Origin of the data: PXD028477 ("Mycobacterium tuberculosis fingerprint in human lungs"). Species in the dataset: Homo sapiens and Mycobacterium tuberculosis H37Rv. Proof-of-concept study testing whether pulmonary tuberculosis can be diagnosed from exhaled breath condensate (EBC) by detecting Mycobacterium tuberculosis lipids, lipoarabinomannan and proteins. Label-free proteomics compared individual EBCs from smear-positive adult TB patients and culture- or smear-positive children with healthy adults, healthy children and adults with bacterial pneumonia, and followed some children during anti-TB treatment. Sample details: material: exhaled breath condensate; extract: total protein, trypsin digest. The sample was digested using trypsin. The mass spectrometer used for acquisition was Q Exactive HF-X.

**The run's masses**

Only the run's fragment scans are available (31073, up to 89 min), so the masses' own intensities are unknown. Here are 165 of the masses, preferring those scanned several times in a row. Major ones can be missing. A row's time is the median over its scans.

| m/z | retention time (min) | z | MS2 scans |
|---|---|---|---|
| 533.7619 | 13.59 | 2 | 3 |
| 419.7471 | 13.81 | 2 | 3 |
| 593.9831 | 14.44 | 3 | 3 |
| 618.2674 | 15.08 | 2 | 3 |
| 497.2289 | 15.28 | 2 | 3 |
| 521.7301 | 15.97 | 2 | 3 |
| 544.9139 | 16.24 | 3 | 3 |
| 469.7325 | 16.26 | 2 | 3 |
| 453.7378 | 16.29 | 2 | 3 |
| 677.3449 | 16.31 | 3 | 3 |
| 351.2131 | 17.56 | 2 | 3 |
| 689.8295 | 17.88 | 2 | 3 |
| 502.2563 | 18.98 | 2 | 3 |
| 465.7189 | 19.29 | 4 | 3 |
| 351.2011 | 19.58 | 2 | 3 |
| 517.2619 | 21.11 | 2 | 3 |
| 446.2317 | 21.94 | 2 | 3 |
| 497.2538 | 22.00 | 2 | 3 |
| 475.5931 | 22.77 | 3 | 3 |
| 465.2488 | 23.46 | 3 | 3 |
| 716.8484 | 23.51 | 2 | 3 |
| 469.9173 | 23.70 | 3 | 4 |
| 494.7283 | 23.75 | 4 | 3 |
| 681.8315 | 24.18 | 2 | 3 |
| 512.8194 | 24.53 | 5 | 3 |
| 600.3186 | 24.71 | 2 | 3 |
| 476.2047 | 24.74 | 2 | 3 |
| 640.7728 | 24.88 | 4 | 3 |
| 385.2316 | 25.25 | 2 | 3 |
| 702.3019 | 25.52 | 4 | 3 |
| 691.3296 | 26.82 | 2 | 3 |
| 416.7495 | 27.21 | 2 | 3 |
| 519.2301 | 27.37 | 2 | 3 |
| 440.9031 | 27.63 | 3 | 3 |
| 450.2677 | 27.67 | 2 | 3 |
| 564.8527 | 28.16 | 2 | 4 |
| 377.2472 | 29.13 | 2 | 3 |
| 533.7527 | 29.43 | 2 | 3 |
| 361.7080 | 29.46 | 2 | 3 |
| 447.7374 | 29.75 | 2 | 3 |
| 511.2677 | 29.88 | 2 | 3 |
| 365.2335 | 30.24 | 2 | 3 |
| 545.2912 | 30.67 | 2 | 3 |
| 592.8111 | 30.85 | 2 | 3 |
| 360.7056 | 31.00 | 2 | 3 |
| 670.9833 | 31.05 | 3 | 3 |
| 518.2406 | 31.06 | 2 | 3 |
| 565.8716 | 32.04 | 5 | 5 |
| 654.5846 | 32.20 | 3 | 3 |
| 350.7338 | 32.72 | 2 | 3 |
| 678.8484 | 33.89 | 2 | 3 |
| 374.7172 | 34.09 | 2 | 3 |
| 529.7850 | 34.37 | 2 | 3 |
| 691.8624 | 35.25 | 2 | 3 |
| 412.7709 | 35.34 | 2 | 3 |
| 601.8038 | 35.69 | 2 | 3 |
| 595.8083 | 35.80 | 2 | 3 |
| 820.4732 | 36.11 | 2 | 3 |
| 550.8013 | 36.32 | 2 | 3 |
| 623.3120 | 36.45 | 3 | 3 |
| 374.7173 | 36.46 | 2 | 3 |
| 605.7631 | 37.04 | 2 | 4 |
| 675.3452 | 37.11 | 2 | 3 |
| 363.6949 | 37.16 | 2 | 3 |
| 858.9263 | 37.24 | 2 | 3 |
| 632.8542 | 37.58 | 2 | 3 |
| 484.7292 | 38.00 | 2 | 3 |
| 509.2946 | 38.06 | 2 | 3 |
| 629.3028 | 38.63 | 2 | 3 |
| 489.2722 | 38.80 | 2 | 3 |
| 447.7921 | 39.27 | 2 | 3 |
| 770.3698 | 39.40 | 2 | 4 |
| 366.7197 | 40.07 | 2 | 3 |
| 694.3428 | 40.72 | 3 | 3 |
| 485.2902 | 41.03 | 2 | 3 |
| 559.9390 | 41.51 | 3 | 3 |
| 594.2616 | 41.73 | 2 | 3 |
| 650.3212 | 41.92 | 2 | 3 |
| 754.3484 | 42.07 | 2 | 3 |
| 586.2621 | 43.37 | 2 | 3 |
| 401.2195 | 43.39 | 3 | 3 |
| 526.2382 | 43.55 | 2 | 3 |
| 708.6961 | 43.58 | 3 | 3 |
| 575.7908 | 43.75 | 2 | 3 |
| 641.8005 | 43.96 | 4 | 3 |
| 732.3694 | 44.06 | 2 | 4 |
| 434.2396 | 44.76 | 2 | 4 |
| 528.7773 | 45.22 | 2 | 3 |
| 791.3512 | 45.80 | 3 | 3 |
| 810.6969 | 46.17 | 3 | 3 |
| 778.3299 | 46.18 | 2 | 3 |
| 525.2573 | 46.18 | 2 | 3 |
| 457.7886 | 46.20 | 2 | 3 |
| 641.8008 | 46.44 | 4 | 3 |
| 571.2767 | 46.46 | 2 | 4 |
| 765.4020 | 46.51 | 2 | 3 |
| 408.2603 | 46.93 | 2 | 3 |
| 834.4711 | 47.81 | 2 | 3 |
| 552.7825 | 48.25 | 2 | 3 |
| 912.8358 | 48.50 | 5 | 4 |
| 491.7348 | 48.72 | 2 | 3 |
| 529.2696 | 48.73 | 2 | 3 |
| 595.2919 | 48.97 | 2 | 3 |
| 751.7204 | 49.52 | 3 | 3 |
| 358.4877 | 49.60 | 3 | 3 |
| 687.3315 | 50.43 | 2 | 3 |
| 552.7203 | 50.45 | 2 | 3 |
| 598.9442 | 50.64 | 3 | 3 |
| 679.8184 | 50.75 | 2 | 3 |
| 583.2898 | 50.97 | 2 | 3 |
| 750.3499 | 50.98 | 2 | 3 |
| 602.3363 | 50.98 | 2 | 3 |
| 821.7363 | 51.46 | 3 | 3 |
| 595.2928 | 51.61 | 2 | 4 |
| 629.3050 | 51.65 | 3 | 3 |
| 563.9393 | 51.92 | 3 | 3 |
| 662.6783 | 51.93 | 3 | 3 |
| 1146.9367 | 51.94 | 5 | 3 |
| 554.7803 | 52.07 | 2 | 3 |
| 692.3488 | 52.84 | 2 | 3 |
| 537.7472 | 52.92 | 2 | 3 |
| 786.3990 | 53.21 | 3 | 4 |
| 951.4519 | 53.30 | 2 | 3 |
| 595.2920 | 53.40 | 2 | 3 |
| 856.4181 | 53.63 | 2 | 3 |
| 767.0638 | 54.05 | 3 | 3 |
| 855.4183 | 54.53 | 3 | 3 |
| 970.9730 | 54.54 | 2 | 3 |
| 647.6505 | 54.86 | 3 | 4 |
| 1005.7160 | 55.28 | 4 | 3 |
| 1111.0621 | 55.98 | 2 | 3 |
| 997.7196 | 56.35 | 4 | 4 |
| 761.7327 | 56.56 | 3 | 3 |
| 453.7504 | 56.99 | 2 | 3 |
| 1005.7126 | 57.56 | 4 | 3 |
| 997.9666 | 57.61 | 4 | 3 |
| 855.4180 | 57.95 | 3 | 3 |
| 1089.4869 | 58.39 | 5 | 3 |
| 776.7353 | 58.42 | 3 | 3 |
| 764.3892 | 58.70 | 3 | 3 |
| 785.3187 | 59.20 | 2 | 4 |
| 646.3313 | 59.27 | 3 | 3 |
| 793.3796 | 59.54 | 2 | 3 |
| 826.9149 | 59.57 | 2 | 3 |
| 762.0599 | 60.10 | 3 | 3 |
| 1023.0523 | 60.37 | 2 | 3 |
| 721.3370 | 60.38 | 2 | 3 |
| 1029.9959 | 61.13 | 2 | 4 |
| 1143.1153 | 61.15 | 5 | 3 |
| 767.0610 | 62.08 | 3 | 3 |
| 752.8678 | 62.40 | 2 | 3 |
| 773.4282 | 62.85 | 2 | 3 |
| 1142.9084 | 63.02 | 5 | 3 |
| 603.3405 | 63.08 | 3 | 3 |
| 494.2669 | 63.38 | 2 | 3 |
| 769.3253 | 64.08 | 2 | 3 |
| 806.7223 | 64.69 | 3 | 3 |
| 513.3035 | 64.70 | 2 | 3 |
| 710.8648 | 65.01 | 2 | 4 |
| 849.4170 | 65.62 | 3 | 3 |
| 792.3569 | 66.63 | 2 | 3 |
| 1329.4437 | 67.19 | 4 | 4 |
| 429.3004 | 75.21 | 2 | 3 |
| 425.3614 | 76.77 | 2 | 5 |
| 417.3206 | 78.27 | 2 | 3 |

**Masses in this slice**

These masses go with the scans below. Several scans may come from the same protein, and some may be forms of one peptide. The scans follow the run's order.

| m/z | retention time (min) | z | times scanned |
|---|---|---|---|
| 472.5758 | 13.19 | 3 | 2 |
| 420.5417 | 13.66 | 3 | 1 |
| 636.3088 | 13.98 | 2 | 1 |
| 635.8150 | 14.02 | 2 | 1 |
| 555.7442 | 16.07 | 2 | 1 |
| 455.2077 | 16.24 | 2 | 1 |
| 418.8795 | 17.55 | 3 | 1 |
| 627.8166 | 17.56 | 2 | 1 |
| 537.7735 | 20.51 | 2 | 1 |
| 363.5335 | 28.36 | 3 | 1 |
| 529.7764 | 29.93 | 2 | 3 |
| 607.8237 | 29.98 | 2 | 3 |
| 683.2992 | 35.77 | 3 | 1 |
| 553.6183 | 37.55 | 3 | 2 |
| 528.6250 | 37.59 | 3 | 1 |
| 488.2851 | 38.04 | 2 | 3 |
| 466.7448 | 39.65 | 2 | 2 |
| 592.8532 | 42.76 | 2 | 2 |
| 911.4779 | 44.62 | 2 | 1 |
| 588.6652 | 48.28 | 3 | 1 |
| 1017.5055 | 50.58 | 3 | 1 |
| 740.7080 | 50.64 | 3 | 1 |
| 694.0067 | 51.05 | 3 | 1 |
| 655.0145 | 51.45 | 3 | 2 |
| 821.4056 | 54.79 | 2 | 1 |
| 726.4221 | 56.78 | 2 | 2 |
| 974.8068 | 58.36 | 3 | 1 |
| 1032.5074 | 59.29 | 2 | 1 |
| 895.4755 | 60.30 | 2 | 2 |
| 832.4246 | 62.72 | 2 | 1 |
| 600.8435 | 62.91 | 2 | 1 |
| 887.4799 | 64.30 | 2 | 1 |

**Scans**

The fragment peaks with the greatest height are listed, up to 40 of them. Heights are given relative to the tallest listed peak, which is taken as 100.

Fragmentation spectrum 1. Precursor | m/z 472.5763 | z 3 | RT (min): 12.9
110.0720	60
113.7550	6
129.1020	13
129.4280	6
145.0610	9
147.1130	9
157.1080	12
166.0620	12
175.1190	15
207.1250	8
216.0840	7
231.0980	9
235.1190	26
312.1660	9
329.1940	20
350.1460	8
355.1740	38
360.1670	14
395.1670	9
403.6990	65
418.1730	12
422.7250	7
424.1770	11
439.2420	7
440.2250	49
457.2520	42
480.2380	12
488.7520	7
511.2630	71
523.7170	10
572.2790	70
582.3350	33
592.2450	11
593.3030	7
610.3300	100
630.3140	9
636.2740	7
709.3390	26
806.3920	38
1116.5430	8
Plausible peptides:
1) RPADAVPHDQPGR (prob. 0.99)
Source protein: ESX-3 secretion system protein EccC3 (eccC3, P9WNA9, Mycobacterium tuberculosis)
Matched peaks:
175.12 → y1
329.19 → y3
457.25 → y4
572.28 → y5
709.34 → y6
355.17 → y6++
806.39 → y7
403.70 → y7++
488.75 → y9++
630.31 → y12++
440.23 → b4
511.26 → b5
610.33 → b6
422.73 → b8++
480.24 → b9++
157.11 → y1-H2O
312.17 → y3-NH3
439.24 → y4-H2O
593.30 → b6-NH3
582.34 → a6
207.13 → int(PH-CO)
235.12 → int(PH)
350.15 → int(PHD)
110.07 → immonium H

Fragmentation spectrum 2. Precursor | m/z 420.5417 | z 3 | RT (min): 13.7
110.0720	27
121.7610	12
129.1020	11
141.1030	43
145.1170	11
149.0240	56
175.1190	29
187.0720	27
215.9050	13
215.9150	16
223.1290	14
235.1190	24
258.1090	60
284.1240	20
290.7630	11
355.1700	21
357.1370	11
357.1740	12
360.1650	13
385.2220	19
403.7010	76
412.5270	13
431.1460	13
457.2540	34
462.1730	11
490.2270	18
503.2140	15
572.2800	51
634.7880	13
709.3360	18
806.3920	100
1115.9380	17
Compared with scan 1, this peptide measures about 156.10 Da lighter. Recurring here: scan 1's y1, y4, y5, y6, y6++, y7 and y7++. Shifted by that mass: scan 1's b4 to 284.12 (b3 here).
Plausible peptides:
1) PADAVPHDQPGR (prob. 0.99)
Source protein: ESX-3 secretion system protein EccC3 (eccC3, P9WNA9, Mycobacterium tuberculosis)
Matched peaks:
175.12 → y1
457.25 → y4
572.28 → y5
709.34 → y6
355.17 → y6++
806.39 → y7
403.70 → y7++
284.12 → b3
141.10 → a2
187.07 → int(AD)
235.12 → int(PH)
258.11 → int(ADA)
110.07 → immonium H

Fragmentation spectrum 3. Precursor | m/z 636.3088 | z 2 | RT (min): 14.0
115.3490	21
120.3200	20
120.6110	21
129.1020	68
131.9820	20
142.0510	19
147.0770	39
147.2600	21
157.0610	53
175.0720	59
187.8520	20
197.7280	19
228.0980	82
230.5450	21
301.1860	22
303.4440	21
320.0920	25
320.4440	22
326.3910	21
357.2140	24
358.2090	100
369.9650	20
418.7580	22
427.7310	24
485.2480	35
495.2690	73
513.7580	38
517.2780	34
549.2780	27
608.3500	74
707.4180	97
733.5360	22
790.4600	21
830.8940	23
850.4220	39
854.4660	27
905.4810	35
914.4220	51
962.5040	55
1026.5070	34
Plausible peptides:
1) SSAGN[Deamidated]M[Oxidation]VIHGGPK (prob. 0.98)
Source protein: ESX-3 secretion system protein EccC3 (eccC3, P9WNA9, Mycobacterium tuberculosis)
Matched peaks:
301.19 → y3
358.21 → y4
495.27 → y5
608.35 → y6
707.42 → y7
854.47 → y8
427.73 → y8++
485.25 → y9++
1026.51 → y10
513.76 → y10++
549.28 → y11++
175.07 → b2
129.10 → y1-H2O
790.46 → y8-CH4SO
905.48 → y9-CH4SO
962.50 → y10-CH4SO
517.28 → y11-CH4SO++
157.06 → b2-H2O
228.10 → b3-H2O
147.08 → a2
320.09 → int(GN[Deamidated]M[Oxidation])

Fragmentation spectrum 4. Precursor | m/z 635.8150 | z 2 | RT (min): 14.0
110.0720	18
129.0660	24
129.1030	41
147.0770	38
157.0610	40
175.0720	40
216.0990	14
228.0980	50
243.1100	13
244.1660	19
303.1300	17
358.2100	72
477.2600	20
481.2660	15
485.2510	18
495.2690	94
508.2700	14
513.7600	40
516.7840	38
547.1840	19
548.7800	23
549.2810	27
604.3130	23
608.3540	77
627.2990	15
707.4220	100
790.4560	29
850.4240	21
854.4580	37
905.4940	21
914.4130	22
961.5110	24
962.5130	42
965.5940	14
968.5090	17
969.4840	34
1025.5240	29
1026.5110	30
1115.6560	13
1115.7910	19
Relative to scan 3, the neutral mass is about 0.99 Da lighter. Recurring here: scan 3's b2, y4, y5, y6, y7 and y8. Moved by the same mass, divided by the ion's charge: scan 3's y10 to 1025.52, y11++ to 548.78.
Plausible peptides:
1) SSAGNM[Oxidation]VIHGGPK (prob. 0.99)
Source protein: ESX-3 secretion system protein EccC3 (eccC3, P9WNA9, Mycobacterium tuberculosis)
Matched peaks:
244.17 → y2
358.21 → y4
495.27 → y5
608.35 → y6
707.42 → y7
854.46 → y8
968.51 → y9
1025.52 → y10
548.78 → y11++
175.07 → b2
303.13 → b4
129.10 → y1-H2O
790.46 → y8-CH4SO
516.78 → y11-CH4SO++
157.06 → b2-H2O
228.10 → b3-H2O
547.18 → b6-NH3
147.08 → a2
627.30 → p-NH3++
129.07 → int(AG)
216.10 → int(SAG)
243.11 → int(AGN)
110.07 → immonium H
549.28 → y11++ 13C

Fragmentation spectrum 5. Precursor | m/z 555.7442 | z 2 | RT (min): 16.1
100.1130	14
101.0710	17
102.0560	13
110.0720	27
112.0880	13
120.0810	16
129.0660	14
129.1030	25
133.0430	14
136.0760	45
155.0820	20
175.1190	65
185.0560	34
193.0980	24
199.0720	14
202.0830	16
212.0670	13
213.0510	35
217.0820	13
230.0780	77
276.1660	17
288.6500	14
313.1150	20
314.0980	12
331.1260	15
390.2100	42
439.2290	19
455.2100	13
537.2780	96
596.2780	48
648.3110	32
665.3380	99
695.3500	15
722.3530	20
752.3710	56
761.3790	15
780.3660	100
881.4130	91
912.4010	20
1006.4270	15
Plausible peptides:
1) DNTDQFNTR (prob. 0.99)
Source protein: ESX-3 secretion system protein EccC3 (eccC3, P9WNA9, Mycobacterium tuberculosis)
Matched peaks:
175.12 → y1
276.17 → y2
390.21 → y3
537.28 → y4
665.34 → y5
780.37 → y6
881.41 → y7
230.08 → b2
331.13 → b3
648.31 → y5-NH3
212.07 → b2-H2O
213.05 → b2-NH3
313.12 → b3-H2O
314.10 → b3-NH3
202.08 → a2
199.07 → int(TD-H2O)
217.08 → int(TD)
101.07 → immonium Q
112.09 → immonium R-NH3
120.08 → immonium F

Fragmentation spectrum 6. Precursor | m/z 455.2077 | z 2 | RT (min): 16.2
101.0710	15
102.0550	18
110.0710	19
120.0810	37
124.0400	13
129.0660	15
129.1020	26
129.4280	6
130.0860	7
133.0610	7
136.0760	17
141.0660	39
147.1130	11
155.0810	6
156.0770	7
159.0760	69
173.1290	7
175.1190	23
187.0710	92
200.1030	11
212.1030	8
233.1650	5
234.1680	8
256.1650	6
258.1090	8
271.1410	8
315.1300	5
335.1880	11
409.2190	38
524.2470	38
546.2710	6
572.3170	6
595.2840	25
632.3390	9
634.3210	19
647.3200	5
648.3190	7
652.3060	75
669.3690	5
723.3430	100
Plausible peptides:
1) GEAGADSFR (prob. 0.99)
Source protein: ESX-3 secretion system protein EccC3 (eccC3, P9WNA9, Mycobacterium tuberculosis)
Matched peaks:
175.12 → y1
409.22 → y3
524.25 → y4
595.28 → y5
652.31 → y6
723.34 → y7
187.07 → b2
258.11 → b3
315.13 → b4
159.08 → a2
101.07 → int(AG-CO)
129.07 → int(AG)
200.10 → int(AGA)
102.06 → immonium E
120.08 → immonium F

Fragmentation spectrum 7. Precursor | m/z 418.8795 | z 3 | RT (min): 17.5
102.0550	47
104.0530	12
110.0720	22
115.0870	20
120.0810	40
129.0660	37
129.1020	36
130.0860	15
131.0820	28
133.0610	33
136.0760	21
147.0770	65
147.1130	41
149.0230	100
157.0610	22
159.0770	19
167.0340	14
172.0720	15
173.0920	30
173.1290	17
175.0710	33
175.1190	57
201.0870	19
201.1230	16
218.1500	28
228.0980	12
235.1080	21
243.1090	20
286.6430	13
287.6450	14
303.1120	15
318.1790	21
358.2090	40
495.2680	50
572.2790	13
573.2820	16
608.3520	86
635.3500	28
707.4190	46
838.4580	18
Compared with scan 4, the neutral mass is about 16.00 Da lighter. Recurring here: scan 4's b2, y4, y5, y6 and y7. Moved by the same mass: that scan's y8 to 838.46.
Plausible peptides:
1) SSAGNMVIHGGPK (prob. 0.99)
Source protein: ESX-3 secretion system protein EccC3 (eccC3, P9WNA9, Mycobacterium tuberculosis)
Matched peaks:
147.11 → y1
358.21 → y4
495.27 → y5
608.35 → y6
707.42 → y7
838.46 → y8
175.07 → b2
129.10 → y1-H2O
130.09 → y1-NH3
157.06 → b2-H2O
228.10 → b3-H2O
147.08 → a2
243.11 → int(AGN)
303.11 → int(GNM)
104.05 → immonium M
110.07 → immonium H

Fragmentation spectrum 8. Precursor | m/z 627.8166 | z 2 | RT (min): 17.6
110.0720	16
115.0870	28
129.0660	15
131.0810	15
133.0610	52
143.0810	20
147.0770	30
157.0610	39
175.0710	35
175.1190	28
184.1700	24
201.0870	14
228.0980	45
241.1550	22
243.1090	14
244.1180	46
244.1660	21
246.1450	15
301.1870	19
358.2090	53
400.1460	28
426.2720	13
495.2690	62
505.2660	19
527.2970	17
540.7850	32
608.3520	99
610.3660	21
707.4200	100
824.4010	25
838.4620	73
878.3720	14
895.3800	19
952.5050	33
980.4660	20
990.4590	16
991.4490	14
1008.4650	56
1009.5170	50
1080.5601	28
The same neutral mass as scan 7, at another charge and at about the same time. Shared peaks include that scan's b2, y4, y5, y6, y7 and y8.
Plausible peptides:
1) SSAGNMVIHGGPK (prob. 0.99)
Source protein: ESX-3 secretion system protein EccC3 (eccC3, P9WNA9, Mycobacterium tuberculosis)
Matched peaks:
244.17 → y2
301.19 → y3
358.21 → y4
495.27 → y5
608.35 → y6
707.42 → y7
838.46 → y8
952.51 → y9
1009.52 → y10
505.27 → y10++
1080.56 → y11
540.79 → y11++
175.07 → b2
157.06 → b2-H2O
228.10 → b3-H2O
400.15 → b5-NH3
147.08 → a2
129.07 → int(AG)
243.11 → int(AGN)
110.07 → immonium H

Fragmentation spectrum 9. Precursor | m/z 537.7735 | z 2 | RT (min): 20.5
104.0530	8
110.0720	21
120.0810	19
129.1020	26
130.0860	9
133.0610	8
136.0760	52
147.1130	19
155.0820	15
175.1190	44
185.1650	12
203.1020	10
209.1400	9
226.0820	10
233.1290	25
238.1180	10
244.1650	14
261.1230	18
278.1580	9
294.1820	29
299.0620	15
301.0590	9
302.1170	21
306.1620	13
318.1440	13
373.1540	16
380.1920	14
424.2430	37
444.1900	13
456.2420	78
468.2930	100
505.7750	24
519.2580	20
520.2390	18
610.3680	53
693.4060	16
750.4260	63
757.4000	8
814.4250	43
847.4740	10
Plausible peptides:
1) YPGM[Oxidation]AAPPVR (prob. 0.99)
Source protein: ESX-3 secretion system protein EccC3 (eccC3, P9WNA9, Mycobacterium tuberculosis)
Matched peaks:
175.12 → y1
468.29 → y4
610.37 → y6
757.40 → y7
814.43 → y8
456.24 → y9++
261.12 → b2
318.14 → b3
693.41 → y7-CH4SO
750.43 → y8-CH4SO
847.47 → y9-CH4SO
424.24 → y9-CH4SO++
233.13 → a2
505.78 → p-CH4SO++
155.08 → int(PG)
294.18 → int(PPV)
302.12 → int(PGM[Oxidation])
373.15 → int(PGM[Oxidation]A)
444.19 → int(PGM[Oxidation]AA)
104.05 → immonium M
136.08 → immonium Y

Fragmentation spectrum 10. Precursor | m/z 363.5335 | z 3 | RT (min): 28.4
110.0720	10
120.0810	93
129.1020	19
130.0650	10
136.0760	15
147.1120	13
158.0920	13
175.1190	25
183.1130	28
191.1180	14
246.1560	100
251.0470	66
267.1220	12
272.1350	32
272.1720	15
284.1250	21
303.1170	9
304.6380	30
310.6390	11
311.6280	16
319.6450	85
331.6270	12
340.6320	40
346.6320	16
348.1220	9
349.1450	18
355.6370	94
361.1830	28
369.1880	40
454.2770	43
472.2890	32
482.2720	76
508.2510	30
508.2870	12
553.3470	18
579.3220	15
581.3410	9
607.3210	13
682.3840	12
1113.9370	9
Plausible peptides:
1) RDPLVFDAR (prob. 0.99)
Source protein: ESX-3 secretion system protein EccC3 (eccC3, P9WNA9, Mycobacterium tuberculosis)
Matched peaks:
175.12 → y1
246.16 → y2
361.18 → y3
508.25 → y4
607.32 → y5
272.14 → b2
369.19 → b3
482.27 → b4
581.34 → b5
158.09 → y1-NH3
454.28 → a4
553.35 → a5
120.08 → immonium F

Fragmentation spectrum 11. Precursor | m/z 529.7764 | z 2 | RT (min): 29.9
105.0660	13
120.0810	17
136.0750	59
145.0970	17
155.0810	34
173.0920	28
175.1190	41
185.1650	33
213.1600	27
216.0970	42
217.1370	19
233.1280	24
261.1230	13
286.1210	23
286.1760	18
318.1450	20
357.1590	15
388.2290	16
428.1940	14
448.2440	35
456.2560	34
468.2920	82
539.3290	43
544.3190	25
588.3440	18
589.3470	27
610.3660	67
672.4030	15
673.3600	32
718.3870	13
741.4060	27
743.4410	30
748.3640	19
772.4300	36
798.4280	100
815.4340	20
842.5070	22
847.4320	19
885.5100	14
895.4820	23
Compared with scan 9, the neutral mass is about 15.99 Da lighter. Recurring here: that scan's b2, b3, y1, y4 and y6. Moved by the same mass, divided by the ion's charge: that scan's y7 to 741.41, y8 to 798.43, y9++ to 448.24.
Plausible peptides:
1) YPGMAAPPVR (prob. 0.99)
Source protein: ESX-3 secretion system protein EccC3 (eccC3, P9WNA9, Mycobacterium tuberculosis)
Matched peaks:
175.12 → y1
468.29 → y4
539.33 → y5
610.37 → y6
741.41 → y7
798.43 → y8
895.48 → y9
448.24 → y9++
261.12 → b2
318.15 → b3
233.13 → a2
155.08 → int(PG)
286.12 → int(PGM)
357.16 → int(PGMA)
428.19 → int(PGMAA)
136.08 → immonium Y
Probable co-eluting peptide: TAIVEGLAQR (2+, m/z 529.31): b2 173.09, b3 286.18, y5 544.32, y6 673.36, y7 772.43, y8 885.51

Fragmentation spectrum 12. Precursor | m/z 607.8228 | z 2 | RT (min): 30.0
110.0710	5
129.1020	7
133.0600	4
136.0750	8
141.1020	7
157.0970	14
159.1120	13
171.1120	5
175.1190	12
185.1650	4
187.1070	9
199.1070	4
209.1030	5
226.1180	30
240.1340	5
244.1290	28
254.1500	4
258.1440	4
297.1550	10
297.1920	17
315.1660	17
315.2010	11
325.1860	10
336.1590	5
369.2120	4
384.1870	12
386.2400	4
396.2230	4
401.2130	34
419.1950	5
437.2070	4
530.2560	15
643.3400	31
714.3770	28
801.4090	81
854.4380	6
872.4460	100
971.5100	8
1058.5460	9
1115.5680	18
Plausible peptides:
1) VGSVASALEPER (prob. 0.99)
Source protein: ESX-3 secretion system protein EccC3 (eccC3, P9WNA9, Mycobacterium tuberculosis)
Matched peaks:
175.12 → y1
401.21 → y3
530.26 → y4
643.34 → y5
714.38 → y6
801.41 → y7
872.45 → y8
971.51 → y9
1058.55 → y10
1115.57 → y11
157.10 → b2
244.13 → b3
384.19 → y3-NH3
854.44 → y8-H2O
226.12 → b3-H2O
325.19 → b4-H2O
396.22 → b5-H2O
129.10 → a2
159.11 → int(SV-CO)
171.11 → int(VA)
187.11 → int(SV)
240.13 → int(SVA-H2O)
258.14 → int(SVA)
315.17 → int(GSVA)

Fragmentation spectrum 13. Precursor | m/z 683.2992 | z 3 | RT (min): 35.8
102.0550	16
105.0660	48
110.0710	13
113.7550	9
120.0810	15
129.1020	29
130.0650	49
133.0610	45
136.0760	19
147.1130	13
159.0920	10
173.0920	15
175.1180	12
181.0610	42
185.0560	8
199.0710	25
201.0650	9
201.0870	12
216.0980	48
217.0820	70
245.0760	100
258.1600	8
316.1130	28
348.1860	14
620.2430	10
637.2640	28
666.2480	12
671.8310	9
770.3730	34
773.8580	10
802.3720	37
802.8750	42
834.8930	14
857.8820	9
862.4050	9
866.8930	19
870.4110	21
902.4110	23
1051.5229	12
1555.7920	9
Plausible peptides:
1) DEAEGGM[Oxidation]GPHGLMIGMTGSGK (prob. 0.90)
Source protein: ESX-3 secretion system protein EccC3 (eccC3, P9WNA9, Mycobacterium tuberculosis)
Matched peaks:
147.11 → y1
348.19 → y4
1051.52 → y11
671.83 → y14++
773.86 → y16++
802.37 → y17++
866.89 → y18++
902.41 → y19++
245.08 → b2
316.11 → b3
129.10 → y1-H2O
770.37 → y17-CH4SO++
834.89 → y18-CH4SO++
857.88 → y18-H2O++
870.41 → y19-CH4SO++
217.08 → a2
102.06 → immonium E
110.07 → immonium H
802.88 → y17++ 13C

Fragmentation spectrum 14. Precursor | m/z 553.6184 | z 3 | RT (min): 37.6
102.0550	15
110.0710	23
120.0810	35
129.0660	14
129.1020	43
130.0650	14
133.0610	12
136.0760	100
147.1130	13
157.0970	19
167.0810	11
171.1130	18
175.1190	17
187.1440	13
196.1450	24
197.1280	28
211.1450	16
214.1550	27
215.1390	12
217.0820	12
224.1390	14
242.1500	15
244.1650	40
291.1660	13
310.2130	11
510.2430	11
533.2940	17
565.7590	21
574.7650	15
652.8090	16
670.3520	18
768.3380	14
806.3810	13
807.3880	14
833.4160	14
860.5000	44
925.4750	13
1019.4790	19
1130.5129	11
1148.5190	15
Plausible peptides:
1) QIIGVEDAYHIESGK (prob. 0.99)
Source protein: ESX-3 secretion system protein EccC3 (eccC3, P9WNA9, Mycobacterium tuberculosis)
Matched peaks:
147.11 → y1
291.17 → y3
533.29 → y5
670.35 → y6
833.42 → y7
1019.48 → y9
510.24 → y9++
1148.52 → y10
574.77 → y10++
652.81 → y12++
242.15 → b2
129.10 → y1-H2O
1130.51 → y10-H2O
565.76 → y10-H2O++
224.14 → b2-H2O
214.16 → a2
157.10 → int(GV)
171.11 → int(IG)
217.08 → int(ES)
102.06 → immonium E
110.07 → immonium H
136.08 → immonium Y

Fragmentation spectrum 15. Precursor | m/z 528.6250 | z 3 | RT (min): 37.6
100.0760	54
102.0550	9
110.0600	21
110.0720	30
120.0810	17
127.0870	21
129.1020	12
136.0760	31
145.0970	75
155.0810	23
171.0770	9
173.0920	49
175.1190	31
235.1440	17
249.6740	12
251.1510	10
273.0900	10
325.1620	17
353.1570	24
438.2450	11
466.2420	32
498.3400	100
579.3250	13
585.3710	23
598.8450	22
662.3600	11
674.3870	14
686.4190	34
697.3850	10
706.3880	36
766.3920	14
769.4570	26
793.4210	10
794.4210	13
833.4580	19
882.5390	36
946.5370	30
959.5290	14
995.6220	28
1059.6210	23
Plausible peptides:
1) ATGSAHLLM[Oxidation]TSPLLR (prob. 0.99)
Source protein: ESX-3 secretion system protein EccC3 (eccC3, P9WNA9, Mycobacterium tuberculosis)
Matched peaks:
175.12 → y1
498.34 → y4
249.67 → y4++
585.37 → y5
686.42 → y6
833.46 → y7
946.54 → y8
1059.62 → y9
598.85 → y10++
706.39 → y13++
173.09 → b2
769.46 → y7-CH4SO
882.54 → y8-CH4SO
995.62 → y9-CH4SO
674.39 → y13-CH4SO++
697.39 → y13-H2O++
155.08 → b2-H2O
145.10 → a2
251.15 → int(HL)
353.16 → int(GSAH)
110.07 → immonium H

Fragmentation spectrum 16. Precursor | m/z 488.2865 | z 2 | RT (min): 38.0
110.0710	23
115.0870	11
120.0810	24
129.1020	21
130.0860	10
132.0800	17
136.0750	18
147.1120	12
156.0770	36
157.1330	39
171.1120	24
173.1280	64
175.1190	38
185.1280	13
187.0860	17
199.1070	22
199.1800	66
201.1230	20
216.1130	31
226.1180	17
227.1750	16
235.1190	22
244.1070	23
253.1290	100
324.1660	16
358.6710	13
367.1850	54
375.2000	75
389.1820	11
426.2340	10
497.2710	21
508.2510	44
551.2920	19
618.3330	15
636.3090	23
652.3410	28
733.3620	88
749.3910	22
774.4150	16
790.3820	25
Plausible peptides:
1) LLPTNLAPH (prob. 0.99)
Source protein: ESX-3 secretion system protein EccC3 (eccC3, P9WNA9, Mycobacterium tuberculosis)
Matched peaks:
156.08 → y1
253.13 → y2
324.17 → y3
551.29 → y5
652.34 → y6
749.39 → y7
375.20 → y7++
227.18 → b2
235.12 → y2-H2O
199.18 → a2
426.23 → int(LPTN)
497.27 → int(PTNLA)
110.07 → immonium H

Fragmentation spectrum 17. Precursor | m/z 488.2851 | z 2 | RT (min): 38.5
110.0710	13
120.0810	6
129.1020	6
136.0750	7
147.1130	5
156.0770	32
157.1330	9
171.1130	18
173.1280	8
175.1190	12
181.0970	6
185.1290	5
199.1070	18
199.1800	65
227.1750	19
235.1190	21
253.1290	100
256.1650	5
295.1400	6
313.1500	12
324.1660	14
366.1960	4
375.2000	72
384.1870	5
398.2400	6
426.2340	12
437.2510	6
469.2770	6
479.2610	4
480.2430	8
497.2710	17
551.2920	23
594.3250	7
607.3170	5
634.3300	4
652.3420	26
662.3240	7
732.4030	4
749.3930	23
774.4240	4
The same precursor as scan 16. The peaks in common include that scan's b2, y1, y2, y3, y5, y6, y7 and y7++.
Plausible peptides:
1) LLPTNLAPH (prob. 0.99)
Source protein: ESX-3 secretion system protein EccC3 (eccC3, P9WNA9, Mycobacterium tuberculosis)
Matched peaks:
156.08 → y1
253.13 → y2
324.17 → y3
437.25 → y4
551.29 → y5
652.34 → y6
749.39 → y7
375.20 → y7++
227.18 → b2
235.12 → y2-H2O
634.33 → y6-H2O
366.20 → y7-H2O++
199.18 → a2
157.13 → int(LA-CO)
171.11 → int(PT-CO)
181.10 → int(PT-H2O)
185.13 → int(LA)
199.11 → int(PT)
295.14 → int(PTN-H2O)
313.15 → int(PTN)
426.23 → int(LPTN)
497.27 → int(PTNLA)
594.33 → int(PTNLAP)
110.07 → immonium H

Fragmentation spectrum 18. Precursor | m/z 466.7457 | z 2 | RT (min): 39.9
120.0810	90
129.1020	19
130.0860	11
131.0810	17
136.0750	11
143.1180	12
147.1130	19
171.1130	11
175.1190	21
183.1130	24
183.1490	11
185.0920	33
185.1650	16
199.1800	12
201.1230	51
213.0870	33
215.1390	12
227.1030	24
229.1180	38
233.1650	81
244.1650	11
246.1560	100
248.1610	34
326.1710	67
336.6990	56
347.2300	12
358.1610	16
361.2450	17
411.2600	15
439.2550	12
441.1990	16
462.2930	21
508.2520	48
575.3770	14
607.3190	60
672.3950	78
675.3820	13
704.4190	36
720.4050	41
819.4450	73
Compared with scan 10, the neutral mass is about 156.10 Da lighter. Shared peaks include that scan's y1, y2, y4 and y5. Moved by the same mass: that scan's b3 to 213.09 (b2 here), b4 to 326.17 (b3 here).
Plausible peptides:
1) DPLVFDAR (prob. 0.99)
Source protein: ESX-3 secretion system protein EccC3 (eccC3, P9WNA9, Mycobacterium tuberculosis)
Matched peaks:
175.12 → y1
246.16 → y2
508.25 → y4
607.32 → y5
720.41 → y6
213.09 → b2
326.17 → b3
185.09 → a2
120.08 → immonium F
Probable co-eluting peptide: IDETLTIK (2+, m/z 466.77): y1 147.11, b2 229.12, b3 358.16, y3 361.25, y5 575.38, y6 704.42, y7 819.45

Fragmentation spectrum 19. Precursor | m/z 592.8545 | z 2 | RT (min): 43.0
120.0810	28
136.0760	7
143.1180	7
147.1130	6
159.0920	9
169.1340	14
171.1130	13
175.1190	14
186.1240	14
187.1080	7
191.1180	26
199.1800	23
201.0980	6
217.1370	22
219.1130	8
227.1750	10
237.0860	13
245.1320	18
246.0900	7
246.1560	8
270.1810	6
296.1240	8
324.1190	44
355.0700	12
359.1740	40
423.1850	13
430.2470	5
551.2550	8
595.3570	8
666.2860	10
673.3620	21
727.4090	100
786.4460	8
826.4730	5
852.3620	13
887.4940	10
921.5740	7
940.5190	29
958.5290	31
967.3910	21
Plausible peptides:
1) LIATIGEQLAR (prob. 0.99)
Source protein: ESX-3 secretion system protein EccC3 (eccC3, P9WNA9, Mycobacterium tuberculosis)
Matched peaks:
175.12 → y1
246.16 → y2
673.36 → y6
786.45 → y7
887.49 → y8
958.53 → y9
227.18 → b2
826.47 → b8
940.52 → y9-H2O
199.18 → a2

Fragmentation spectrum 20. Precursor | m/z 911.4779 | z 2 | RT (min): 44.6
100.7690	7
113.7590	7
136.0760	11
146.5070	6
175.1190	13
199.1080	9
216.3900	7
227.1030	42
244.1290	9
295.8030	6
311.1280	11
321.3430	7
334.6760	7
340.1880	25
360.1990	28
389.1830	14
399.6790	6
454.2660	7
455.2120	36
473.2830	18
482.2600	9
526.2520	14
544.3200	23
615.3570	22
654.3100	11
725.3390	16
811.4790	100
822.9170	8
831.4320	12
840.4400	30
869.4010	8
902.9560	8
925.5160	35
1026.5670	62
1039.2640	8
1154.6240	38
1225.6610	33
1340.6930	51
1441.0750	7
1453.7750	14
Plausible peptides:
1) AAPELDAQTNPVAAINAR (prob. 0.99)
Source protein: ESX-3 secretion system protein EccC3 (eccC3, P9WNA9, Mycobacterium tuberculosis)
Matched peaks:
175.12 → y1
360.20 → y3
473.28 → y4
544.32 → y5
615.36 → y6
811.48 → y8
925.52 → y9
1026.57 → y10
1154.62 → y11
1225.66 → y12
1340.69 → y13
1453.78 → y14
840.44 → y16++
482.26 → b5
831.43 → y16-H2O++
454.27 → a5
902.96 → p-NH3++
199.11 → int(PE-CO)
227.10 → int(PE)
340.19 → int(PEL)
455.21 → int(PELD)
526.25 → int(PELDA)
654.31 → int(PELDAQ)

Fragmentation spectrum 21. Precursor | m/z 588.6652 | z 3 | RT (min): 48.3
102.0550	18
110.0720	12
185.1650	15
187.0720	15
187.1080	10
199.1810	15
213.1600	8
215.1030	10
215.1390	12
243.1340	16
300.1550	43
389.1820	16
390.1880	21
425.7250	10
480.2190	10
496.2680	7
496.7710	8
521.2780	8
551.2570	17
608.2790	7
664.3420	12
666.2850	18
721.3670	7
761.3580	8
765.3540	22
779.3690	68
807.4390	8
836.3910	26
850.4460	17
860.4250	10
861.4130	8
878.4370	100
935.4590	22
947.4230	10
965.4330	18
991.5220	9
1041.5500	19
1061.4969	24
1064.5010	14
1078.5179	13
Plausible peptides:
1) LLPTNLAPHAVGELYR (prob. 0.60)
2) anything else (prob. 0.40)
Source protein: ESX-3 secretion system protein EccC3 (eccC3, P9WNA9, Mycobacterium tuberculosis), if the peptide is right
Matched peaks:
807.44 → y7
1041.55 → y9
521.28 → y9++
199.18 → a2
102.06 → immonium E
110.07 → immonium H

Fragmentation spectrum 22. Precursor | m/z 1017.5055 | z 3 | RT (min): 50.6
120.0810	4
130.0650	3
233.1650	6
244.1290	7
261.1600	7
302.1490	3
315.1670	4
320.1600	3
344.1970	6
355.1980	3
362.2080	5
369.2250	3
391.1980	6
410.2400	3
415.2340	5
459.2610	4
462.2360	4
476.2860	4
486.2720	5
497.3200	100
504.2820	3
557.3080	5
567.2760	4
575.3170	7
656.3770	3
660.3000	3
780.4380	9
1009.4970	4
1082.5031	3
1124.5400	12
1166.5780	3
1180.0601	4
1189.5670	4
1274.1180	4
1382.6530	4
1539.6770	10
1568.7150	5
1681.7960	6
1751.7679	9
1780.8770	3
Plausible peptides:
1) LFTAAAVEPDPGTVIADTDEQEPADPPRK (prob. 0.90)
Source protein: ESX-3 secretion system protein EccC3 (eccC3, P9WNA9, Mycobacterium tuberculosis)
Matched peaks:
497.32 → y4
780.44 → y7
1166.58 → y10
1382.65 → y12
1568.72 → y14
1681.80 → y15
1780.88 → y16
1124.54 → y21++
1274.12 → y24++
261.16 → b2
362.21 → b3
504.28 → b5
575.32 → b6
1009.50 → y19-H2O++
1180.06 → y22-H2O++
344.20 → b3-H2O
415.23 → b4-H2O
486.27 → b5-H2O
557.31 → b6-H2O
656.38 → b7-H2O
233.17 → a2
476.29 → a5
244.13 → int(TAA)
302.15 → int(FTA-H2O)
315.17 → int(TAAA)
320.16 → int(FTA)
355.20 → int(PGTV)
391.20 → int(FTAA)
567.28 → int(PDPGTV)
120.08 → immonium F

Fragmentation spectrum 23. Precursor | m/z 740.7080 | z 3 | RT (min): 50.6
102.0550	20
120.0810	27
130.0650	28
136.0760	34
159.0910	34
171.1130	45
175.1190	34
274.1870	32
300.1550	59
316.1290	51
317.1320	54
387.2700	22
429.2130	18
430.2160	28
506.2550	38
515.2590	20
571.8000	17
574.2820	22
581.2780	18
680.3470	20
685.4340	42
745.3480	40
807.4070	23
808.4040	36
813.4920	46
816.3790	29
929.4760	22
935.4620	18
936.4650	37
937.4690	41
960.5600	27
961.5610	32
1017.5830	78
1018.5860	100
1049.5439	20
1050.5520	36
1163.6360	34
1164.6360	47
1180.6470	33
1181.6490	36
Plausible peptides:
1) RFNDLQATTLMLAGNPADSGK (prob. 0.60)
2) anything else (prob. 0.40)
Source protein: ESX-3 secretion system protein EccC3 (eccC3, P9WNA9, Mycobacterium tuberculosis), if the peptide is right
Matched peaks:
574.28 → y6
745.35 → y8
816.38 → y9
929.48 → y10
515.26 → b9-H2O++
571.80 → b10-H2O++
120.08 → immonium F
Probable co-eluting peptide: LGEYGFQNALIVR (2+, m/z 740.40): b2 171.11, y1 175.12, y2 274.19, b3 300.16, y3 387.27, y6 685.43, y7 813.49, y8 960.56, y9 1017.58, y10 1180.65

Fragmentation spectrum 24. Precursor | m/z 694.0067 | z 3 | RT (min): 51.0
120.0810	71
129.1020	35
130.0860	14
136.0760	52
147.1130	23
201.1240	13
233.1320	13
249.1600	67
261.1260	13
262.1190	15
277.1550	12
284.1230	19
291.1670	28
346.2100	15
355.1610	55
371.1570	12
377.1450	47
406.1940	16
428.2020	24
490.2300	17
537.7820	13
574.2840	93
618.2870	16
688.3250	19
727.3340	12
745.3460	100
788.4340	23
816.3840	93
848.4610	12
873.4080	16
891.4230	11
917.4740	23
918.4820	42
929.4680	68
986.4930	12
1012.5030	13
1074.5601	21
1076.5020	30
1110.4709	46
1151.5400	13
Plausible peptides:
1) FNDLQATTLM[Oxidation]LAGNPADSGK (prob. 0.99)
Source protein: ESX-3 secretion system protein EccC3 (eccC3, P9WNA9, Mycobacterium tuberculosis)
Matched peaks:
147.11 → y1
291.17 → y3
406.19 → y4
574.28 → y6
688.33 → y7
745.35 → y8
816.38 → y9
929.47 → y10
1076.50 → y11
262.12 → b2
377.15 → b3
490.23 → b4
618.29 → b5
891.42 → b8
1151.54 → b10
129.10 → y1-H2O
130.09 → y1-NH3
727.33 → y8-H2O
1012.50 → y11-CH4SO
873.41 → b8-H2O
986.49 → b9-H2O
233.13 → int(LM[Oxidation]-CO)
261.13 → int(LM[Oxidation])
284.12 → int(PAD)
371.16 → int(PADS)
120.08 → immonium F

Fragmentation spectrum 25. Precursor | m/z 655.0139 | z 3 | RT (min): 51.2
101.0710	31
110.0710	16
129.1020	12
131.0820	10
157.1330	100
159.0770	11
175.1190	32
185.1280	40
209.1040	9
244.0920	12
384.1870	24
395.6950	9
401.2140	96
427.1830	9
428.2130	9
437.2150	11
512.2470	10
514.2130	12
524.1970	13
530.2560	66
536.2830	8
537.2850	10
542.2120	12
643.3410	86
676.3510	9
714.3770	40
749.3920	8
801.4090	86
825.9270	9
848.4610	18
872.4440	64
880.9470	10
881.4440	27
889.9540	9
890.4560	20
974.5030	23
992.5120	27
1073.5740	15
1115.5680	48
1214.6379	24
Relative to scan 12, the neutral mass is about 748.39 Da heavier. Recurring here: scan 12's y1, y3, y4, y5, y6, y7, y8 and y11. Shifted by that mass: that scan's b3 to 992.51 (b10 here).
Plausible peptides:
1) ALQDLAHVGSVASALEPER (prob. 0.99)
Source protein: ESX-3 secretion system protein EccC3 (eccC3, P9WNA9, Mycobacterium tuberculosis)
Matched peaks:
175.12 → y1
401.21 → y3
530.26 → y4
643.34 → y5
714.38 → y6
801.41 → y7
872.44 → y8
1115.57 → y11
1214.64 → y12
676.35 → y13++
825.93 → y16++
889.95 → y17++
185.13 → b2
428.21 → b4
749.39 → b7
848.46 → b8
992.51 → b10
384.19 → y3-NH3
512.25 → y4-H2O
880.95 → y17-H2O++
881.44 → y17-NH3++
974.50 → b10-H2O
1073.57 → b11-H2O
537.29 → b11-H2O++
157.13 → a2
131.08 → int(AS-CO)
159.08 → int(AS)
209.10 → int(AH)
244.09 → int(QD)
437.22 → int(DLAH)
101.07 → immonium Q
110.07 → immonium H
890.46 → y17++ 13C

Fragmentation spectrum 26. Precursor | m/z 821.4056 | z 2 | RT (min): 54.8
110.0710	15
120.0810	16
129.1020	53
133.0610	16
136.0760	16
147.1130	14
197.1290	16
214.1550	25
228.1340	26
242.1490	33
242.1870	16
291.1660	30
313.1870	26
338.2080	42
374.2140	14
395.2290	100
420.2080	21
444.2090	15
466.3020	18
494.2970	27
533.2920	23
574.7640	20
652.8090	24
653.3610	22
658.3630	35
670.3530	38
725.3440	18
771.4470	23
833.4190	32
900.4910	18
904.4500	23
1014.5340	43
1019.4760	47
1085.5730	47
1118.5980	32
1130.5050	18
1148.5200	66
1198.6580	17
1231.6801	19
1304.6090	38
Against scan 14, this peptide measures about 17.04 Da lighter. Recurring here: that scan's y3, y5, y6, y7, y9, y10, y10++ and y12++.
Plausible peptides:
1) [Gln->pyro-Glu]-QIIGVEDAYHIESGK (prob. 0.90)
Source protein: ESX-3 secretion system protein EccC3 (eccC3, P9WNA9, Mycobacterium tuberculosis)
Matched peaks:
147.11 → y1
291.17 → y3
420.21 → y4
533.29 → y5
670.35 → y6
833.42 → y7
904.45 → y8
1019.48 → y9
1148.52 → y10
574.76 → y10++
1304.61 → y12
652.81 → y12++
338.21 → b3
395.23 → b4
494.30 → b5
129.10 → y1-H2O
1130.51 → y10-H2O
197.13 → a2
466.30 → a5
110.07 → immonium H
136.08 → immonium Y

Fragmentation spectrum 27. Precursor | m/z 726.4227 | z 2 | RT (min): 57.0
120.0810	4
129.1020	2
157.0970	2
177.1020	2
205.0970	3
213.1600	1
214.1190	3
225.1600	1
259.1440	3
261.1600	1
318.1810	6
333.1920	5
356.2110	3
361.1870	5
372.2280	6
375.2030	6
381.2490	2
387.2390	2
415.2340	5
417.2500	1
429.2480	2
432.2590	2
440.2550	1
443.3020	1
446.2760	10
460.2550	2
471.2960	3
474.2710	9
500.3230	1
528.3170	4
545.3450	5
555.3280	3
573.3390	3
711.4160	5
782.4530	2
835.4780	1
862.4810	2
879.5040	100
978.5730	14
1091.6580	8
Plausible peptides:
1) GVGFLVPAPGATPIR (prob. 0.99)
Source protein: ESX-3 secretion system protein EccC3 (eccC3, P9WNA9, Mycobacterium tuberculosis)
Matched peaks:
711.42 → y7
356.21 → y7++
782.45 → y8
879.50 → y9
440.26 → y9++
978.57 → y10
1091.66 → y11
157.10 → b2
214.12 → b3
361.19 → b4
474.27 → b5
573.34 → b6
862.48 → y9-NH3
555.33 → b6-H2O
129.10 → a2
333.19 → a4
446.28 → a5
545.35 → a6
177.10 → int(GF-CO)
205.10 → int(GF)
213.16 → int(LV)
261.16 → int(FL)
318.18 → int(GFL)
381.25 → int(LVPA)
417.25 → int(VGFL)
120.08 → immonium F

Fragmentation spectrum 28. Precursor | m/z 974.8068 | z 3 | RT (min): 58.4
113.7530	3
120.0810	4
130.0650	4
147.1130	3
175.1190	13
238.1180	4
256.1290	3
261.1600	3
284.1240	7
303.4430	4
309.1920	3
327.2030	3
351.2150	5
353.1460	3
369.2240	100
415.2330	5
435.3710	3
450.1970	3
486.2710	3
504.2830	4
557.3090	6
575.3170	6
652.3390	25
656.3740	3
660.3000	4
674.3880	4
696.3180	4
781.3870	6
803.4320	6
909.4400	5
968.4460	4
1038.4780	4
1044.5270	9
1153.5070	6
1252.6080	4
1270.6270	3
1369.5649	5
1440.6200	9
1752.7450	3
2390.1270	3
Compared with scan 22, the neutral mass is about 128.10 Da lighter. Shared peaks include that scan's b2, b5 and b6. Shifted by that mass: that scan's y4 to 369.22 (y3 here), y7 to 652.34 (y6 here), y10 to 1038.48 (y9 here), y14 to 1440.62 (y13 here).
Plausible peptides:
1) LFTAAAVEPDPGTVIADTDEQEPADPPR (prob. 0.99)
Source protein: ESX-3 secretion system protein EccC3 (eccC3, P9WNA9, Mycobacterium tuberculosis)
Matched peaks:
175.12 → y1
369.22 → y3
652.34 → y6
781.39 → y7
909.44 → y8
1038.48 → y9
1153.51 → y10
1369.56 → y12
1440.62 → y13
261.16 → b2
504.28 → b5
575.32 → b6
674.39 → b7
803.43 → b8
1270.63 → b13
351.22 → y3-H2O
415.23 → b4-H2O
486.27 → b5-H2O
557.31 → b6-H2O
656.37 → b7-H2O
1252.61 → b13-H2O
238.12 → int(PGT-H2O)
256.13 → int(PGT)
284.12 → int(PAD)
120.08 → immonium F

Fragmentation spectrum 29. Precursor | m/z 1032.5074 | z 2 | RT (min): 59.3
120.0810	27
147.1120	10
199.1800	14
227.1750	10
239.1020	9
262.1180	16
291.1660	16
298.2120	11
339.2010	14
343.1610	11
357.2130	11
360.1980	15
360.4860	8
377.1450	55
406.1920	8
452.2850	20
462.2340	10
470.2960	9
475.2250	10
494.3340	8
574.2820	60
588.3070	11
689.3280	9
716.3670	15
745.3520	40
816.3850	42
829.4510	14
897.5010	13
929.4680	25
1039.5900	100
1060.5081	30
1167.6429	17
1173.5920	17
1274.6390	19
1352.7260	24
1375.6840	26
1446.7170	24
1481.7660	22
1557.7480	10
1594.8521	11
Compared with scan 24, the neutral mass is about 16.00 Da lighter. Recurring here: that scan's b3, y1, y3, y4, y6, y8, y9 and y10. Moved by the same mass: scan 24's y11 to 1060.51.
Plausible peptides:
1) FNDLQATTLMLAGNPADSGK (prob. 0.99)
Source protein: ESX-3 secretion system protein EccC3 (eccC3, P9WNA9, Mycobacterium tuberculosis)
Matched peaks:
147.11 → y1
291.17 → y3
406.19 → y4
574.28 → y6
745.35 → y8
816.39 → y9
929.47 → y10
1060.51 → y11
1173.59 → y12
1274.64 → y13
1375.68 → y14
1446.72 → y15
262.12 → b2
377.15 → b3
689.33 → b6
1557.75 → y16-NH3
343.16 → int(NDL)
120.08 → immonium F
Probable co-eluting peptide: IIAATIENAQPILQIDNAR (2+, m/z 1032.58): b2 227.18, b3 298.21, y3 360.20, b5 470.30, y4 475.23, y5 588.31, y6 716.37, y7 829.45, b9 897.50, y9 1039.59, y10 1167.64, y12 1352.73, y13 1481.77, y14 1594.85

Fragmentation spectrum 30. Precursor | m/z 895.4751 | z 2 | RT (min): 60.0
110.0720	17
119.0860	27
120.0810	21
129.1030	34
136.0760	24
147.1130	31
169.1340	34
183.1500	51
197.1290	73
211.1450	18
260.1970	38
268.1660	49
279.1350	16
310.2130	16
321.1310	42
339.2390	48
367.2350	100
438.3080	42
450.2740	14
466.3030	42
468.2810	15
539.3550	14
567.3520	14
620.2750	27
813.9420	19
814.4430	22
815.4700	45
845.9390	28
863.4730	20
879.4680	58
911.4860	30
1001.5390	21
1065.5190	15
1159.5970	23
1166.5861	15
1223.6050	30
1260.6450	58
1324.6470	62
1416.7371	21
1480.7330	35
Plausible peptides:
1) VPIGVTGTGEPLM[Oxidation]FDLK (prob. 0.99)
Source protein: ESX-3 secretion system protein EccC3 (eccC3, P9WNA9, Mycobacterium tuberculosis)
Matched peaks:
147.11 → y1
260.20 → y2
879.47 → y7
1166.59 → y10
1223.61 → y11
1324.65 → y12
1480.73 → y14
845.94 → y16++
197.13 → b2
310.21 → b3
367.24 → b4
466.30 → b5
567.35 → b6
911.49 → b10
129.10 → y1-H2O
815.47 → y7-CH4SO
1159.60 → y11-CH4SO
1260.65 → y12-CH4SO
1416.74 → y14-CH4SO
813.94 → y16-CH4SO++
169.13 → a2
339.24 → a4
438.31 → a5
539.36 → a6
863.47 → p-CH4SO++
183.15 → int(PI-CO)
211.15 → int(PI)
268.17 → int(PIG)
468.28 → int(PIGVT)
620.28 → int(PLM[Oxidation]FD)
120.08 → immonium F
814.44 → y16-CH4SO++ 13C

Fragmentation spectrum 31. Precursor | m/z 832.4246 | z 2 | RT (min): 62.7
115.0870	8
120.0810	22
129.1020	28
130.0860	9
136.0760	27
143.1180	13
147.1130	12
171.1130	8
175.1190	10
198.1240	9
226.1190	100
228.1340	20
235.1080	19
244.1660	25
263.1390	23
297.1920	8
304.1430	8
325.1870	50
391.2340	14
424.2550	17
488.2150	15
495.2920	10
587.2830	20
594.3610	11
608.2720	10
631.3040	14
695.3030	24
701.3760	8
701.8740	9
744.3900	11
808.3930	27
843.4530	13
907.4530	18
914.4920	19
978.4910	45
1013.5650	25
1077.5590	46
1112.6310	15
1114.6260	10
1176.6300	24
Plausible peptides:
1) DFPQVVAVISNM[Oxidation]AEK (prob. 0.99)
Source protein: ESX-3 secretion system protein EccC3 (eccC3, P9WNA9, Mycobacterium tuberculosis)
Matched peaks:
147.11 → y1
608.27 → y5
695.30 → y6
808.39 → y7
907.45 → y8
978.49 → y9
1077.56 → y10
1176.63 → y11
701.38 → y13++
488.22 → b4
587.28 → b5
129.10 → y1-H2O
130.09 → y1-NH3
631.30 → y6-CH4SO
744.39 → y7-CH4SO
843.45 → y8-CH4SO
914.49 → y9-CH4SO
1013.57 → y10-CH4SO
1112.63 → y11-CH4SO
235.11 → a2
325.19 → int(PQV)
424.26 → int(PQVV)
495.29 → int(PQVVA)
594.36 → int(PQVVAV)
120.08 → immonium F
701.87 → y13++ 13C

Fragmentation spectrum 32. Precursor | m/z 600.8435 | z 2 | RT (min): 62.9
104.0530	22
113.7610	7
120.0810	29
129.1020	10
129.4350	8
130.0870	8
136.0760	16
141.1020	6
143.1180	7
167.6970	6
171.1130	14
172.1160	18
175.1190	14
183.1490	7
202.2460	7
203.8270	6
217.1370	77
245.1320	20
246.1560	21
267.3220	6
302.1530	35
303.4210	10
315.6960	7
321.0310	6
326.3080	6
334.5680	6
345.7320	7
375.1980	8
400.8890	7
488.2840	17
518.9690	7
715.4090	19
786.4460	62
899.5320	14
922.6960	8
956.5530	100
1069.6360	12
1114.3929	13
Plausible peptides:
1) MLGLANLIEAR (prob. 0.99)
Source protein: ESX-3 secretion system protein EccC3 (eccC3, P9WNA9, Mycobacterium tuberculosis)
Matched peaks:
175.12 → y1
246.16 → y2
375.20 → y3
488.28 → y4
715.41 → y6
786.45 → y7
899.53 → y8
956.55 → y9
1069.64 → y10
245.13 → b2
302.15 → b3
217.14 → a2
143.12 → int(LG-CO)
171.11 → int(LG)
104.05 → immonium M

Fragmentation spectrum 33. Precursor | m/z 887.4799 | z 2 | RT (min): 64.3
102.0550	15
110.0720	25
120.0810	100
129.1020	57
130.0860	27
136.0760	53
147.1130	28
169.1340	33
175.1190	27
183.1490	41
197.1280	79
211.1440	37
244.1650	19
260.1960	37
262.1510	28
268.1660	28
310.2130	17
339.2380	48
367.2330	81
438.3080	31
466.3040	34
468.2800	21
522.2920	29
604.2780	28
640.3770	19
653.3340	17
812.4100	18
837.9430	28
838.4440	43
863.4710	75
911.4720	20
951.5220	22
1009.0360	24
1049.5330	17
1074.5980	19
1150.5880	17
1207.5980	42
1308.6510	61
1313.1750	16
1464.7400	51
Against scan 30, the neutral mass is about 15.99 Da lighter. Shared peaks include scan 30's b2, b3, b4, b5, y1 and y2. Moved by the same mass: that scan's y7 to 863.47, y10 to 1150.59, y11 to 1207.60, y12 to 1308.65, y14 to 1464.74.
Plausible peptides:
1) VPIGVTGTGEPLMFDLK (prob. 0.99)
Source protein: ESX-3 secretion system protein EccC3 (eccC3, P9WNA9, Mycobacterium tuberculosis)
Matched peaks:
147.11 → y1
260.20 → y2
522.29 → y4
653.33 → y5
863.47 → y7
1049.53 → y9
1150.59 → y10
1207.60 → y11
1308.65 → y12
1464.74 → y14
837.94 → y16++
197.13 → b2
310.21 → b3
367.23 → b4
466.30 → b5
129.10 → y1-H2O
130.09 → y1-NH3
169.13 → a2
339.24 → a4
438.31 → a5
183.15 → int(PI-CO)
211.14 → int(PI)
268.17 → int(PIG)
468.28 → int(PIGVT)
604.28 → int(PLMFD)
102.06 → immonium E
120.08 → immonium F
838.44 → y16++ 13C

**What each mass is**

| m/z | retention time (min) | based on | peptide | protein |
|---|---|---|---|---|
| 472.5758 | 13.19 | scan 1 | RPADAVPHDQPGR | eccC3 |
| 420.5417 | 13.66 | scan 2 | PADAVPHDQPGR | eccC3 |
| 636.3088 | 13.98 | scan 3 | SSAGN[Deamidated]M[Oxidation]VIHGGPK | eccC3 |
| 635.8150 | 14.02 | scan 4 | SSAGNM[Oxidation]VIHGGPK | eccC3 |
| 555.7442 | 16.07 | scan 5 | DNTDQFNTR | eccC3 |
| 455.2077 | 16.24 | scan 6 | GEAGADSFR | eccC3 |
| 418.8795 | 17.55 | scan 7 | SSAGNMVIHGGPK | eccC3 |
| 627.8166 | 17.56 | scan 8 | SSAGNMVIHGGPK | eccC3 |
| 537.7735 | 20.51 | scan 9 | YPGM[Oxidation]AAPPVR | eccC3 |
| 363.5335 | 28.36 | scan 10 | RDPLVFDAR | eccC3 |
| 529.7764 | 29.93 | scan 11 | YPGMAAPPVR | eccC3 |
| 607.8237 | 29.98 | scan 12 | VGSVASALEPER | eccC3 |
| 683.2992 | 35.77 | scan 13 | DEAEGGM[Oxidation]GPHGLMIGMTGSGK | eccC3 |
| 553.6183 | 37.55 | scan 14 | QIIGVEDAYHIESGK | eccC3 |
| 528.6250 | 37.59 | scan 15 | ATGSAHLLM[Oxidation]TSPLLR | eccC3 |
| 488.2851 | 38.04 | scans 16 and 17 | LLPTNLAPH | eccC3 |
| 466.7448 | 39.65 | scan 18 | DPLVFDAR | eccC3 |
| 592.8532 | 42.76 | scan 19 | LIATIGEQLAR | eccC3 |
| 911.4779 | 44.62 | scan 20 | AAPELDAQTNPVAAINAR | eccC3 |
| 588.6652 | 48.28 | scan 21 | LLPTNLAPHAVGELYR (uncertain) | eccC3, if the peptide is right |
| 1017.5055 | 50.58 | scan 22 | LFTAAAVEPDPGTVIADTDEQEPADPPRK | eccC3 |
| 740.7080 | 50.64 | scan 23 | RFNDLQATTLMLAGNPADSGK (uncertain) | eccC3, if the peptide is right |
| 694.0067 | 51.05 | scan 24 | FNDLQATTLM[Oxidation]LAGNPADSGK | eccC3 |
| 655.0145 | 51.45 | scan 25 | ALQDLAHVGSVASALEPER | eccC3 |
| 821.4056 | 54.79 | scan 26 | [Gln->pyro-Glu]-QIIGVEDAYHIESGK | eccC3 |
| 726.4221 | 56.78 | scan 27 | GVGFLVPAPGATPIR | eccC3 |
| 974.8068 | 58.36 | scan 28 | LFTAAAVEPDPGTVIADTDEQEPADPPR | eccC3 |
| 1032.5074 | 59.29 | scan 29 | FNDLQATTLMLAGNPADSGK | eccC3 |
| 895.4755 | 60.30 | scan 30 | VPIGVTGTGEPLM[Oxidation]FDLK | eccC3 |
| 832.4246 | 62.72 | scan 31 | DFPQVVAVISNM[Oxidation]AEK | eccC3 |
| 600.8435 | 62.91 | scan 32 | MLGLANLIEAR | eccC3 |
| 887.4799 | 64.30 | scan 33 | VPIGVTGTGEPLMFDLK | eccC3 |

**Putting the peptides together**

- Scans 1, 2, 3, 4, 5, 6, 7, 8, 9, 10, 11, 12, 13, 14, 15, 16, 17, 18, 19, 20, 22, 24, 25, 26, 27, 28, 29, 30, 31, 32 and 33: 23 peptides of ESX-3 secretion system protein EccC3 (eccC3, P9WNA9, Mycobacterium tuberculosis). These scans cover residues 448-485, 514-537, 663-677, 681-695, 724-763, 811-832, 869-887, 938-946, 1009-1021, 1033-1069, 1166-1176, 1246-1260 and 1262-1281 of its 1330 residues. Scans 21 and 23 may belong here too.